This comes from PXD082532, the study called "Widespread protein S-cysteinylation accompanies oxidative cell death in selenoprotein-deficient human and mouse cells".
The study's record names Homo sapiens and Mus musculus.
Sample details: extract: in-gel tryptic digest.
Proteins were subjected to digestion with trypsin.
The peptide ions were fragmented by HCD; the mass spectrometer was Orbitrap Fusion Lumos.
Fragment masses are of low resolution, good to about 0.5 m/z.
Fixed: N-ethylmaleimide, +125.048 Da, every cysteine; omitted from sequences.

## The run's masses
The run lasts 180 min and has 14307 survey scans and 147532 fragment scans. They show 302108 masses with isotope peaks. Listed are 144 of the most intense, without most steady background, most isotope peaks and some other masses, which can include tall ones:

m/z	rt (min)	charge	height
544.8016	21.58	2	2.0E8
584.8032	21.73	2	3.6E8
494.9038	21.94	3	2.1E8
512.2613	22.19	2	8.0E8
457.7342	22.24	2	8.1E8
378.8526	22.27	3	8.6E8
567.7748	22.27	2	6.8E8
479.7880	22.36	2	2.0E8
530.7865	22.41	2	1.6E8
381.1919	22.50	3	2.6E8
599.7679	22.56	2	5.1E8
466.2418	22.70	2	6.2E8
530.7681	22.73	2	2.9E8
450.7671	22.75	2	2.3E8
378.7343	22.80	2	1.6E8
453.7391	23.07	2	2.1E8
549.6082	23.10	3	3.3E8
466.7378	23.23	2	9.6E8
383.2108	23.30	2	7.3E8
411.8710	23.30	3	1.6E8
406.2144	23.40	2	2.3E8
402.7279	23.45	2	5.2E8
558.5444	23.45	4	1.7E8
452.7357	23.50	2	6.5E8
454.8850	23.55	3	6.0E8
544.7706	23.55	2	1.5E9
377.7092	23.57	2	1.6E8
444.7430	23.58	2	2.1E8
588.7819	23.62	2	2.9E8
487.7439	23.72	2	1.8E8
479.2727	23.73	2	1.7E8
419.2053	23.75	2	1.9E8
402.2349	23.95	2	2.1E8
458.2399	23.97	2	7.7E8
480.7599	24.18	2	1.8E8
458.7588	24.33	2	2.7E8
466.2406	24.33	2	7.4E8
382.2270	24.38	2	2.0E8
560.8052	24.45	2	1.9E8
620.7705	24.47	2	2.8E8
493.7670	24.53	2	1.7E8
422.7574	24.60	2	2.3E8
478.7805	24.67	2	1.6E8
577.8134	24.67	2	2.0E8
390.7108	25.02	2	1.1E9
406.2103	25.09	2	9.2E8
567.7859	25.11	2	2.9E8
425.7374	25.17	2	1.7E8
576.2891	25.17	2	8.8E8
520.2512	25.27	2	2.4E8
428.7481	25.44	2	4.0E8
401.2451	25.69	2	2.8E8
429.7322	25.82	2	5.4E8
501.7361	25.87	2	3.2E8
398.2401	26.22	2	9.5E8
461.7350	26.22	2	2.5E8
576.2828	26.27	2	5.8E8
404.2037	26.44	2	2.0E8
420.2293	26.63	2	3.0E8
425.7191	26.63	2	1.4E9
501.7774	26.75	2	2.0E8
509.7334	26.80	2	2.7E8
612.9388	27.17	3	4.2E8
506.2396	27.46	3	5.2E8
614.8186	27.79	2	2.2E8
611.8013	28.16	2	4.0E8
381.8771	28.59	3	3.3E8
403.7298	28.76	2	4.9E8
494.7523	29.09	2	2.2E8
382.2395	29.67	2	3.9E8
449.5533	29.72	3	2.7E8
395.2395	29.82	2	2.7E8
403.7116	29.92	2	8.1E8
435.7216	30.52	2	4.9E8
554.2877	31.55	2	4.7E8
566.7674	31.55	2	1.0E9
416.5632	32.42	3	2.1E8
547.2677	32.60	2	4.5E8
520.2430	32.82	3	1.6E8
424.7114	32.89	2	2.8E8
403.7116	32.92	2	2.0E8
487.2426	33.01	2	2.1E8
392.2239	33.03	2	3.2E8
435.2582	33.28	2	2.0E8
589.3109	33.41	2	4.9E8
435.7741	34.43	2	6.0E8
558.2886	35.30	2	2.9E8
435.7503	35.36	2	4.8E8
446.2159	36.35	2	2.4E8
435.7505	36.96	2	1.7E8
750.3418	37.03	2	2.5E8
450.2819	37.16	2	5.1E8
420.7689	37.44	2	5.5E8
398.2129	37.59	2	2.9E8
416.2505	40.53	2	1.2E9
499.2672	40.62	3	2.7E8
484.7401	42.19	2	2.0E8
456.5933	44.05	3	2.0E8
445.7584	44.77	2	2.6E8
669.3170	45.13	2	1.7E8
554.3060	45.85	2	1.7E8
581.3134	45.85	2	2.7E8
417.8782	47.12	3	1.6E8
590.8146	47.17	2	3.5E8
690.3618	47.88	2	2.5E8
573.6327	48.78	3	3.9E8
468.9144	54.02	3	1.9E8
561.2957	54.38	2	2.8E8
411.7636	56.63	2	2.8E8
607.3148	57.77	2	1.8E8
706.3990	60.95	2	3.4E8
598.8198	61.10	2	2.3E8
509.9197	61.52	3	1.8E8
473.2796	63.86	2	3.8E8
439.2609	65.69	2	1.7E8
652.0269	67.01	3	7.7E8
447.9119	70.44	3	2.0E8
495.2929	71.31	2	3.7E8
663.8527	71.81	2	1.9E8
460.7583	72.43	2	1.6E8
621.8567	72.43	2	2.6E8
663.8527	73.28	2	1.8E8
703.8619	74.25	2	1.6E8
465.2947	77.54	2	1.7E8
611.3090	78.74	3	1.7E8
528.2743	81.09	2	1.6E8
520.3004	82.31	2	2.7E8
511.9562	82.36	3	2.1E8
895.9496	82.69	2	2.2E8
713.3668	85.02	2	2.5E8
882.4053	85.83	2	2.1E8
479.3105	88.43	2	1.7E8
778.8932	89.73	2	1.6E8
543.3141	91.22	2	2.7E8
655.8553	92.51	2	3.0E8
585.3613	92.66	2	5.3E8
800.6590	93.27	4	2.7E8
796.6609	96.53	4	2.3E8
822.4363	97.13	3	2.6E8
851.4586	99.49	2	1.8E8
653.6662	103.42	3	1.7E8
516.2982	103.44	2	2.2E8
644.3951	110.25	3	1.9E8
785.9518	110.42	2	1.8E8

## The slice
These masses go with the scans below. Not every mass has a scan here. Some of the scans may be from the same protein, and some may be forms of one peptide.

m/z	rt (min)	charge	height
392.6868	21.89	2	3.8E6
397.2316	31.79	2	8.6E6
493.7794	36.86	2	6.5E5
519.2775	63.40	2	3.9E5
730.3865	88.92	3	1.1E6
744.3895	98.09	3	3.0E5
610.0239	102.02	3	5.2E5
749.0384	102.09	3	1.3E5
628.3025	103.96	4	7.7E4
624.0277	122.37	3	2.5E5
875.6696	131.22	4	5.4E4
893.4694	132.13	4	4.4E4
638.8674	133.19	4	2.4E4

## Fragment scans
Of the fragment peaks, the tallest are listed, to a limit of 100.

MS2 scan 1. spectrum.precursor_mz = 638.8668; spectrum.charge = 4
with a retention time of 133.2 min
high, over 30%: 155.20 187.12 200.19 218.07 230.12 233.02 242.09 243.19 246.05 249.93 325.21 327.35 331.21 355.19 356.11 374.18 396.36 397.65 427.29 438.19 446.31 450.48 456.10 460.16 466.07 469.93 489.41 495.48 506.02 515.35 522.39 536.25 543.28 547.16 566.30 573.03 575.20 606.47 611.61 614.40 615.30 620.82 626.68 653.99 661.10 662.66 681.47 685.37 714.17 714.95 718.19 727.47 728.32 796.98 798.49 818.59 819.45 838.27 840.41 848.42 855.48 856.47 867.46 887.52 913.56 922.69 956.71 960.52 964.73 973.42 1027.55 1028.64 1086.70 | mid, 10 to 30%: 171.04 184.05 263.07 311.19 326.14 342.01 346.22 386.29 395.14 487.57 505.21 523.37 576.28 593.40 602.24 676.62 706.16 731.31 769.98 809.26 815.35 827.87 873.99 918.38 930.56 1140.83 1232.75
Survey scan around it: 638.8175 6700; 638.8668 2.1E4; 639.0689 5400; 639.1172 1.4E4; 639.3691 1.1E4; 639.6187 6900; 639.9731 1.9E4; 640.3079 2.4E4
Suggested sequence: AGLITNFNEPINQIATQIAVLIAK [0.99]
Source protein: Importin-11 (IPO11, Q9UI26, Homo sapiens)
What each peak is:
- b4, 355.19
- b3, 242.09
- y7, 727.47
- y6, 614.40
- y9, 956.71
- y15^2, 796.98
- y10, 1027.55
- y5, 543.28
- y7 isotope, 728.32
- y2, 218.07
- y3, 331.21
- y8, 855.48
- b9, 960.52
- b17^2, 913.56
- y11, 1140.83
- y17^2, 918.38

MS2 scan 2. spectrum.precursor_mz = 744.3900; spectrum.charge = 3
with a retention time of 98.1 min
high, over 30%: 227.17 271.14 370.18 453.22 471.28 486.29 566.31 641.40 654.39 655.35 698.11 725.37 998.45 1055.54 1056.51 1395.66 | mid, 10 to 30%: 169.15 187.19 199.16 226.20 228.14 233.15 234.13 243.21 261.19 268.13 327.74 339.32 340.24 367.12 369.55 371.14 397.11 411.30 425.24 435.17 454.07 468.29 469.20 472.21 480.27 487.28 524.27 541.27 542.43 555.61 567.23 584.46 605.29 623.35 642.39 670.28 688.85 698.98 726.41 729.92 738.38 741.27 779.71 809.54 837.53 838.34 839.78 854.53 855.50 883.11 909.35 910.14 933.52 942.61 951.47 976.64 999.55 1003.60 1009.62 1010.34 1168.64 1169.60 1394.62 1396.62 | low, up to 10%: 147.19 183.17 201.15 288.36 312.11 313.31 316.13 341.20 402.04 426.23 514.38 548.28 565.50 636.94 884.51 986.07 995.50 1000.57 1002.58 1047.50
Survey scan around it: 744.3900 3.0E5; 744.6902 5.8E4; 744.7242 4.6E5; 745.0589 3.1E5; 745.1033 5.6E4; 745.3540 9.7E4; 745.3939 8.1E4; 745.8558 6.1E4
Suggested sequence: (+42.01)-LDVTLGPVPEIGGSEAPAPQNK [0.90]
Source protein: Probable rRNA-processing protein EBP2 (EBNA1BP2, Q99848, Homo sapiens)
What each peak is:
- y6, 654.39
- y4, 486.29
- y11, 1055.54
- b4-18, 453.22
- y14^2, 698.11
- b5-18, 566.31
- y6 isotope, 655.35
- y11 isotope, 1056.51
- b6, 641.40
- b4, 471.28
- b2, 271.14
- y7, 725.37
- b3, 370.18
- y10, 998.45
- y4 isotope, 487.28
- y14, 1394.62
- b4-18 isotope, 454.07
- y6^2, 327.74
- y2, 261.19
- y4-17, 469.20
- y12, 1168.64
- b8, 837.53
- b5-18 isotope, 567.23
- y4-18, 468.29
- b6 isotope, 642.39
- y7 isotope, 726.41
- y12 isotope, 1169.60
- y8, 854.53
- a2 or y2-18, 243.21
- b6-18, 623.35
- b4 isotope, 472.21
- y10 isotope, 999.55
- b7, 738.38
- y1, 147.19
- b20^2, 986.07

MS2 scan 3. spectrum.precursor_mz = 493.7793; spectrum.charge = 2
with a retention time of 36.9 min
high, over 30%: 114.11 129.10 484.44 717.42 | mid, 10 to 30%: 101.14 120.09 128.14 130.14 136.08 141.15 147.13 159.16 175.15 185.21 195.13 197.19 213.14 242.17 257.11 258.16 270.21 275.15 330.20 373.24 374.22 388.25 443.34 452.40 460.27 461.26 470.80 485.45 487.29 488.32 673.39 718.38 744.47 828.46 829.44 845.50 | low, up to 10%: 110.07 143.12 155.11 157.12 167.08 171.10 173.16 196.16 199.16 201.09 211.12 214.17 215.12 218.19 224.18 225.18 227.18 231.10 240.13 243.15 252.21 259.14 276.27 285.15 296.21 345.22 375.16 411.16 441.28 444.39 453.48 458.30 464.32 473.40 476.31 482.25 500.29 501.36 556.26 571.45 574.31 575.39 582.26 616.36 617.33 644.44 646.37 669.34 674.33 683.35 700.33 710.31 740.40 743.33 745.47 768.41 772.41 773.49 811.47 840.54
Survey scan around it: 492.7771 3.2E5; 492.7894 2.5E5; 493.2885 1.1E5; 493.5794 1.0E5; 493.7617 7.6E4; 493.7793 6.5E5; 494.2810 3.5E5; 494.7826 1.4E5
Suggested sequence: (+42.01)-VQTEVLQK [0.85]; or something unlisted [0.15]
Source protein: Probable rRNA-processing protein EBP2 (EBNA1BP2, Q99848, Homo sapiens)
What each peak is:
- a1, 114.11
- y6, 717.42
- y1-18, 129.10
- precursor-18^2, 484.44
- y4, 487.29
- y1, 147.13
- a2, 242.17
- y6 isotope, 718.38
- y7-17, 828.46
- y3, 388.25
- y2-17, 258.16
- b2, 270.21
- y2, 275.15
- y2-18, 257.11
- y7, 845.50
- y7-17 isotope, 829.44
- b5-17, 582.26
- b2-18, 252.21
- b7, 840.54
- y5, 616.36
- b4-18, 482.25
- b4, 500.29

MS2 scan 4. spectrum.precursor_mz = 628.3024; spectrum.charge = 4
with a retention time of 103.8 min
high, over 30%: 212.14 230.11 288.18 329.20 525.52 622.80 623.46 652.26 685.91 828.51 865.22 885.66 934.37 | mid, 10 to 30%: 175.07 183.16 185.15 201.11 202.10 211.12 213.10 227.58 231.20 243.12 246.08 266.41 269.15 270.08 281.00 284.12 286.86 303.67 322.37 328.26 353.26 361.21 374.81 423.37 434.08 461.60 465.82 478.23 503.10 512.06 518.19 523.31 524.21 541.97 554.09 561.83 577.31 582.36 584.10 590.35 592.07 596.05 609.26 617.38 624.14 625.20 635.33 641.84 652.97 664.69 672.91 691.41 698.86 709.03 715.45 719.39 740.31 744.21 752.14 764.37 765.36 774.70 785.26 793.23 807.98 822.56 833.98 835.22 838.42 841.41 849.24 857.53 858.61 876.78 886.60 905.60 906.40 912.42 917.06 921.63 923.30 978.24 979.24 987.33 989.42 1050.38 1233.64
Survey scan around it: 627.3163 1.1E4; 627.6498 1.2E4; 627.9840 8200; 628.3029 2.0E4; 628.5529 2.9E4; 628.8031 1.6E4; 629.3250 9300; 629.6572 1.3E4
Suggested sequence: DNVCSPGGATIHALHFLESGGFR [0.99]
Source protein: Pyrroline-5-carboxylate reductase 2 (PYCR2, Q96C36, Homo sapiens)
What each peak is:
- y18^2, 934.37
- y17^2, 885.66
- b2, 230.11
- y6, 652.26
- y12^2, 685.91
- y15^2, 828.51
- y9^2, 525.52
- b2-18, 212.14
- b3, 329.20
- y7, 765.36
- y5, 523.31
- y11, 1233.64
- y8, 912.42
- y14^2 or y22-18^3, 793.23
- precursor-18^4, 624.14
- y1, 175.07
- y2, 322.37
- y3-18, 361.21

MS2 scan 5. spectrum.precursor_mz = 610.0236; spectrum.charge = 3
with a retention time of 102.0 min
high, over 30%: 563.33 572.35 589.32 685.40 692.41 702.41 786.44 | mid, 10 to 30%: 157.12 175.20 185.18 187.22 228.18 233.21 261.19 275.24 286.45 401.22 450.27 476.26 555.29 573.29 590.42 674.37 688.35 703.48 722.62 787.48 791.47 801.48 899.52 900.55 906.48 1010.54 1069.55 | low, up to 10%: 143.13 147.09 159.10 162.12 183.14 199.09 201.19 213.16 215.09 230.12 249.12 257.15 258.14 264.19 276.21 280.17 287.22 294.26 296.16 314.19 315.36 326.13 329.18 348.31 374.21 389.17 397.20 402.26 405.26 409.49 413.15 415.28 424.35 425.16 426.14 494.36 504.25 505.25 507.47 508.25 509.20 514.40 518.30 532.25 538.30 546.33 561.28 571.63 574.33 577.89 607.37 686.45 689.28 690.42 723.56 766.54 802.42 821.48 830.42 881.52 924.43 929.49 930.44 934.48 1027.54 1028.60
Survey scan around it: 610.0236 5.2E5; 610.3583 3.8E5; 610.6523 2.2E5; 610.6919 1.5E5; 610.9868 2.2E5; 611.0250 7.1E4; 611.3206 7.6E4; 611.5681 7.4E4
Suggested sequence: IFQEALVQITLPTVQK [0.99]
Source protein: Protein Niban 1 (NIBAN1, Q9BZQ8, Homo sapiens)
What each peak is:
- y5, 572.35
- y7, 786.44
- b6, 702.41
- b5, 589.32
- y6, 685.40
- y8, 899.52
- y7 isotope, 787.48
- y5 isotope, 573.29
- y8^2, 450.27
- b7, 801.48
- a2, 233.21
- a6, 674.37
- b5 isotope, 590.42
- y8 isotope, 900.55
- b6 isotope, 703.48
- b2, 261.19
- y2, 275.24
- y2-17, 258.14
- y3, 374.21
- y9, 1027.54
- b4, 518.30
- y6 isotope, 686.45
- b8, 929.49
- y1, 147.09
- y2-18, 257.15
- b7 isotope, 802.42
- b3, 389.17
- a5, 561.28
- y8-18, 881.52
- y9^2, 514.40
- y9 isotope, 1028.60

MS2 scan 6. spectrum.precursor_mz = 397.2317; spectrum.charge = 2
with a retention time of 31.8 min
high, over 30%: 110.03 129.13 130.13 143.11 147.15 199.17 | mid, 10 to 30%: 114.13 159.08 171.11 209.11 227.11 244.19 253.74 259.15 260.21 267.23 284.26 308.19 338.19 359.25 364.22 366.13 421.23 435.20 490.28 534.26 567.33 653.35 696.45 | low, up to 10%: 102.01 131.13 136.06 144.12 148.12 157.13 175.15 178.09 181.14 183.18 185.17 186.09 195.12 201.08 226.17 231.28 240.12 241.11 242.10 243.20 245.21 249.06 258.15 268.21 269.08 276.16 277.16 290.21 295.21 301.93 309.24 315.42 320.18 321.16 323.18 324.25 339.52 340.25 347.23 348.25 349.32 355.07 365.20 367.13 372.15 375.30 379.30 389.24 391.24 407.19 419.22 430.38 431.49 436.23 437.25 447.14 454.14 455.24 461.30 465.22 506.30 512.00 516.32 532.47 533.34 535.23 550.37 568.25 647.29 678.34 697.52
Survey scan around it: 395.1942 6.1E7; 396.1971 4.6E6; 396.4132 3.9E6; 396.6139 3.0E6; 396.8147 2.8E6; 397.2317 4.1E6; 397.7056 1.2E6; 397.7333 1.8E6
Suggested sequence: LIHADPK [0.99]
Source protein: Neurofibromin (NF1, P21359, Homo sapiens)
What each peak is:
- y1-18, 129.13
- y1, 147.15
- a2, 199.17
- immonium H, 110.03
- b4, 435.20
- y2, 244.19
- y5, 567.33
- b2 or y2-17, 227.11
- y5^2, 284.26
- b3, 364.22
- y3, 359.25
- y4, 430.38
- y2-18, 226.17
- b4 isotope, 436.23
- y5 isotope, 568.25
- b6, 647.29

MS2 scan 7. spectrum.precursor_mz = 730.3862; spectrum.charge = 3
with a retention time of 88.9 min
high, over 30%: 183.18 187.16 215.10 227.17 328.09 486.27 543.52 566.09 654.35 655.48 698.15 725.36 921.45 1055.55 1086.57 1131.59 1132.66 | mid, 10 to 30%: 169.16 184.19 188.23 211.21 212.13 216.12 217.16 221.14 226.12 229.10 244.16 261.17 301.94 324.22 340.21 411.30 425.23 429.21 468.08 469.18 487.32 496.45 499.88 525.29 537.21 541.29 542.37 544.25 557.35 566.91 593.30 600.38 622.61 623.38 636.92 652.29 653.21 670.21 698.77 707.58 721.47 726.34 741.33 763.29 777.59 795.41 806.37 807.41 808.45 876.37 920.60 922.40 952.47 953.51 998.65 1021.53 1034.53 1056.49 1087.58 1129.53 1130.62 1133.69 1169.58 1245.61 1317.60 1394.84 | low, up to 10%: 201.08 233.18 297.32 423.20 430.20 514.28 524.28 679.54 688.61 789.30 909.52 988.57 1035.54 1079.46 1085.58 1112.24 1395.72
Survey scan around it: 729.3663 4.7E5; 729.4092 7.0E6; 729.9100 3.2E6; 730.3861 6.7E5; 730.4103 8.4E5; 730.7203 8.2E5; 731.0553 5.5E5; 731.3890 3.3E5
Against scan 2, the neutral mass is about 42.01 Da lighter. Recurring here: that scan's y2, y4, y6, y7, y11 and y14^2. Moved by the same mass: that scan's b2 to 229.10, b3 to 328.09, b4 to 429.21, b8 to 795.41.
Suggested sequence: LDVTLGPVPEIGGSEAPAPQNK [0.99]
Source protein: Probable rRNA-processing protein EBP2 (EBNA1BP2, Q99848, Homo sapiens)
What each peak is:
- y6, 654.35
- b4^2, 215.10
- y4, 486.27
- y14^2, 698.15
- b3, 328.09
- y6 isotope, 655.48
- y11, 1055.55
- y7, 725.36
- y4 isotope, 487.32
- y2, 261.17
- b5, 542.37
- y5, 557.35
- y11 isotope, 1056.49
- b8, 795.41
- b2, 229.10
- y7 isotope, 726.34
- y10^2, 499.88
- b10, 1021.53
- b4, 429.21
- a2, 201.08
- a5, 514.28
- b5-18, 524.28

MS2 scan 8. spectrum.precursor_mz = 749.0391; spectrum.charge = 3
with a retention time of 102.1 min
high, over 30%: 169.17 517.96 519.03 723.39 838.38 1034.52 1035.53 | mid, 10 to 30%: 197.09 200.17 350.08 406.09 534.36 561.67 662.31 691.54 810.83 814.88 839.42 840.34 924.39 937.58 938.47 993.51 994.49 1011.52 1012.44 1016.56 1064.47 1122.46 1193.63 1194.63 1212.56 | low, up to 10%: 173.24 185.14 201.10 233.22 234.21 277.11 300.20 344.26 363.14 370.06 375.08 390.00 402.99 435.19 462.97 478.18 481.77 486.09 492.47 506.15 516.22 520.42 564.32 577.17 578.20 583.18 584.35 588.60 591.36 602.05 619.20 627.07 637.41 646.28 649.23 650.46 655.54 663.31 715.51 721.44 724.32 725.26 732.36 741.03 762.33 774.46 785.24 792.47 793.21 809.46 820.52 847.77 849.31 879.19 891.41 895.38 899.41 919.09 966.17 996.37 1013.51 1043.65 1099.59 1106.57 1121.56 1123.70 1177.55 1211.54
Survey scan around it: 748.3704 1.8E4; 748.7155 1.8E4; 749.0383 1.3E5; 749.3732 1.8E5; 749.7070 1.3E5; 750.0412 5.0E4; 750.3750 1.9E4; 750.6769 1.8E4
Suggested sequence: AKYDAIFDSLSPVDGFLSGDK [0.99]
Source protein: Epidermal growth factor receptor substrate 15 (Eps15, P42567, Mus musculus)
What each peak is:
- y10, 1034.52
- y8, 838.38
- y10^2, 517.96
- y10 isotope, 1035.53
- y7, 723.39
- b9, 1011.52
- y4, 406.09
- y9, 937.58
- y8 isotope, 839.42
- b9 isotope, 1012.44
- b9-18, 993.51
- b6, 662.31
- y9 isotope, 938.47
- b8, 924.39
- b9-18 isotope, 994.49
- b2, 200.17
- y11, 1121.56
- b10-18, 1106.57
- y7 isotope, 724.32
- b9^2, 506.15
- b6 isotope, 663.31
- b8^2, 462.97
- b7, 809.46
- b11, 1211.54
- b4, 478.18
- b3, 363.14

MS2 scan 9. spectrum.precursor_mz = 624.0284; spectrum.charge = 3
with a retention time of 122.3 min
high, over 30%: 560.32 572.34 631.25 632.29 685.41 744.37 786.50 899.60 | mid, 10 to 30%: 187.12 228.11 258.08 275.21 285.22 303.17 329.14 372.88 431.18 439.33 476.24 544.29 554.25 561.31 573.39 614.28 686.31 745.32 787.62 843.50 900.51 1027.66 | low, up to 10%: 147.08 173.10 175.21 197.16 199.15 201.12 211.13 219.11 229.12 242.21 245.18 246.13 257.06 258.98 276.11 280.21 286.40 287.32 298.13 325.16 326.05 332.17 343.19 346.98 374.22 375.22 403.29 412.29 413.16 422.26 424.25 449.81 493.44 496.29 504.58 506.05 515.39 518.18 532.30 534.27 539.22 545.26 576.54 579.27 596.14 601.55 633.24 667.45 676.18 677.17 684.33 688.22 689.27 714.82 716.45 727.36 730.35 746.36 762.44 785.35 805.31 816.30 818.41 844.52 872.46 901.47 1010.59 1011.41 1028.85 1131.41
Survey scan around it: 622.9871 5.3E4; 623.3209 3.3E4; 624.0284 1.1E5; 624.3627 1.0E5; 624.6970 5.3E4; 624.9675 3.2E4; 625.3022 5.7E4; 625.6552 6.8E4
Against scan 5, the neutral mass is about 42.01 Da heavier. Recurring here: that scan's y1, y2, y3, y5, y6, y7, y8 and y9. Shifted by that mass: that scan's b2 to 303.17, b3 to 431.18, b4 to 560.32, b5 to 631.25, b6 to 744.37.
Suggested sequence: (+42.01)-IFQEALVQITLPTVQK [0.85]; or something unlisted [0.15]
Source protein: Protein Niban 1 (NIBAN1, Q9BZQ8, Homo sapiens)
What each peak is:
- b5, 631.25
- y5, 572.34
- y7, 786.50
- b6, 744.37
- b4, 560.32
- y8, 899.60
- b5 isotope, 632.29
- y6, 685.41
- b2-18, 285.22
- y2, 275.21
- y7 isotope, 787.62
- y5 isotope, 573.39
- b6 isotope, 745.32
- b7, 843.50
- b3, 431.18
- b2, 303.17
- y2-17, 258.08
- b4 isotope, 561.31
- y8 isotope, 900.51
- b6^2, 372.88
- y9, 1027.66
- b5-17, 614.28
- y6 isotope, 686.31
- a4, 532.30
- y9-17, 1010.59
- b7^2, 422.26
- b7 isotope, 844.52
- y1, 147.08
- y3, 374.22
- y9 isotope, 1028.85
- y6-18, 667.45
- b6-17, 727.36
- a3, 403.29

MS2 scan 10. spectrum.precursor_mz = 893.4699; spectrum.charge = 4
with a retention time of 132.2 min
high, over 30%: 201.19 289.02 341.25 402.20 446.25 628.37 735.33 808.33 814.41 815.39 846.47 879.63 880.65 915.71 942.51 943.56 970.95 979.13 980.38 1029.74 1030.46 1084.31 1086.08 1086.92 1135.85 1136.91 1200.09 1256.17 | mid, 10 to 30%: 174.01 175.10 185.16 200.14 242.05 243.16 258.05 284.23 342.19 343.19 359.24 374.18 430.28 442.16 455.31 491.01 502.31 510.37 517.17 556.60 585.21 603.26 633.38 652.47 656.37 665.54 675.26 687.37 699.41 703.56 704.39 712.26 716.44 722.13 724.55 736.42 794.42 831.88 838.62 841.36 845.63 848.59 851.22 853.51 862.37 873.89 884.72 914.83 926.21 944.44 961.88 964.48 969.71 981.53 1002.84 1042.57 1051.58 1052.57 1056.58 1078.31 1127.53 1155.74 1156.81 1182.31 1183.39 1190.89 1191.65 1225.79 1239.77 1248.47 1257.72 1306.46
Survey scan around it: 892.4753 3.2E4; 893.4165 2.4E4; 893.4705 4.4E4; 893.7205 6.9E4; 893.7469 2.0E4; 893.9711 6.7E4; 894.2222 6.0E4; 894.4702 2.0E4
Suggested sequence: (+42.01)-MDLNSASTVVLQVLTQATSQDTAVLKPAEEQLK [0.99]
Source protein: Importin-11 (IPO11, Q9UI26, Homo sapiens)
What each peak is:
- y16^2, 879.63
- y19^2, 1029.74
- y18^2, 979.13
- y7, 814.41
- y21^2, 1135.85
- y20^2, 1086.08
- y7 isotope, 815.39
- b3, 402.20
- y22^2 or b23-18^2, 1200.09
- y8, 942.51
- b2, 289.02
- y23^2, 1256.17
- a3, 374.18
- y4, 517.17
- b1, 174.01
- y17^2, 914.83
- y11, 1225.79
- b8, 862.37
- b5-18, 585.21
- b5, 603.26
- y2-17, 243.16

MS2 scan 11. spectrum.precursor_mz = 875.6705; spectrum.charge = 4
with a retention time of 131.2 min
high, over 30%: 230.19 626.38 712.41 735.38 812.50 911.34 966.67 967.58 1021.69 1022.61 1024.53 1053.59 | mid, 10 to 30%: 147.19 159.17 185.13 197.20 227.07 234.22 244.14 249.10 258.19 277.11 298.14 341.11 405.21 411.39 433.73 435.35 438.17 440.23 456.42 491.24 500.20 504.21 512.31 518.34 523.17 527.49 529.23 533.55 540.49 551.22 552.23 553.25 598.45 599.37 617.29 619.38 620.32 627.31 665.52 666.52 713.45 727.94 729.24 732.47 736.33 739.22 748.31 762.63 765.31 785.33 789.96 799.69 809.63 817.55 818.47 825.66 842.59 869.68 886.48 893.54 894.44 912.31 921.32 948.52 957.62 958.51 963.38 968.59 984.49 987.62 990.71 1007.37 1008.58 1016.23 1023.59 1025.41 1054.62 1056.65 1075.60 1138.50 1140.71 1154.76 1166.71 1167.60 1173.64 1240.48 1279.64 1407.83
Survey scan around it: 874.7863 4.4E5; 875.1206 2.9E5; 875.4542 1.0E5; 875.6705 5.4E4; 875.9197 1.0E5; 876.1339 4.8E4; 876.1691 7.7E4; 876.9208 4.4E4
Suggested sequence: TQNYM(+15.99)QELMENAVFTFEQLLSPHLQGEASK [0.98]
Source protein: Protein Niban 1 (NIBAN1, Q9BZQ8, Homo sapiens)
What each peak is:
- y17^2 or y9, 966.67
- y10, 1053.59
- b12^2, 735.38
- b7, 911.34
- b8, 1024.53
- b2, 230.19
- y10 isotope, 1054.62
- b7 isotope, 912.31
- y10^2, 527.49
- y6, 619.38
- y18^2, 1016.23
- y12, 1279.64
- b9-17, 1138.50
- y7, 732.47
- b19^2, 1167.60
- b8 isotope, 1025.41
- b6-17, 765.31
- y15^2, 842.59
- y9-18, 948.52
- y1, 147.19
- y2, 234.22
- y13, 1407.83
- y11, 1166.71
- y5, 491.24

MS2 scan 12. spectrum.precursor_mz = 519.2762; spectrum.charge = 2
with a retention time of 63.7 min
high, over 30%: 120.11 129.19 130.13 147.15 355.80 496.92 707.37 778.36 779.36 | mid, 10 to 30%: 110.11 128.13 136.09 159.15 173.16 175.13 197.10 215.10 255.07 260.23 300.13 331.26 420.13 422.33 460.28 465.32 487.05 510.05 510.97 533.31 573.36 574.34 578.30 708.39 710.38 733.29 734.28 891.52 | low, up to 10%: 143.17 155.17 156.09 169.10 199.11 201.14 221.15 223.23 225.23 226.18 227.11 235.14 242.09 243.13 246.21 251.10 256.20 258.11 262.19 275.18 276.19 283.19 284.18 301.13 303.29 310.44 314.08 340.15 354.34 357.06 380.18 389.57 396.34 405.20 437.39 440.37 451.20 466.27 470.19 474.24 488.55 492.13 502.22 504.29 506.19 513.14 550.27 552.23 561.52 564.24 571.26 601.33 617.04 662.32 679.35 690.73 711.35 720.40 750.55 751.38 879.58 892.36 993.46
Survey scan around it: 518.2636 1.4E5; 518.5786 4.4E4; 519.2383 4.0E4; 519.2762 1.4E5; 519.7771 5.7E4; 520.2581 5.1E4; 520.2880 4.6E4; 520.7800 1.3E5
Suggested sequence: CVHLEALK [0.99]
Source protein: Conserved oligomeric Golgi complex subunit 7 (COG7, P83436, Homo sapiens)
What each peak is:
- b6, 778.36
- y1, 147.15
- y1-18, 129.19
- y6^2, 355.80
- b5, 707.37
- b6 isotope, 779.36
- y5, 573.36
- immonium H, 110.11
- y6, 710.38
- b3, 465.32
- y3, 331.26
- b4, 578.30
- y4, 460.28
- b5 isotope, 708.39
- b7, 891.52
- y5 isotope, 574.34
- y2, 260.23
- a2, 300.13
- y6 isotope, 711.35
- a4, 550.27
- a1, 201.14
- a5, 679.35

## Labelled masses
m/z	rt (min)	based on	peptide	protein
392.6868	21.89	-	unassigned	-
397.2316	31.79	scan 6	LIHADPK	NF1
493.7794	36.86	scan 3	(+42.01)-VQTEVLQK	EBNA1BP2
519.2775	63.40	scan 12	CVHLEALK	COG7
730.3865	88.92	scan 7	LDVTLGPVPEIGGSEAPAPQNK	EBNA1BP2
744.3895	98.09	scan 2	(+42.01)-LDVTLGPVPEIGGSEAPAPQNK	EBNA1BP2
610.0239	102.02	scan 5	IFQEALVQITLPTVQK	NIBAN1
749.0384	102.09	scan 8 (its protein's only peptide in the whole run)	AKYDAIFDSLSPVDGFLSGDK	Eps15 (rests on one peptide)
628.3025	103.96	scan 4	DNVCSPGGATIHALHFLESGGFR	PYCR2
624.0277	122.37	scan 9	(+42.01)-IFQEALVQITLPTVQK	NIBAN1
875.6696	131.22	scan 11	TQNYM(+15.99)QELMENAVFTFEQLLSPHLQGEASK	NIBAN1
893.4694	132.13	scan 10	(+42.01)-MDLNSASTVVLQVLTQATSQDTAVLKPAEEQLK	IPO11
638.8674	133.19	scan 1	AGLITNFNEPINQIATQIAVLIAK	IPO11

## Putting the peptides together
- Scans 1 and 10: 2 peptides of Importin-11 (IPO11, Q9UI26, Homo sapiens). These scans cover residues 1-33 and 92-115 of its 975 residues.
- Scans 2, 3 and 7: 2 peptides of Probable rRNA-processing protein EBP2 (EBNA1BP2, Q99848, Homo sapiens). These scans cover residues 70-91 and 180-187 of its 306 residues.
- Scans 5, 9 and 11: 2 peptides of Protein Niban 1 (NIBAN1, Q9BZQ8, Homo sapiens). These scans cover residues 439-468 and 495-510 of its 928 residues.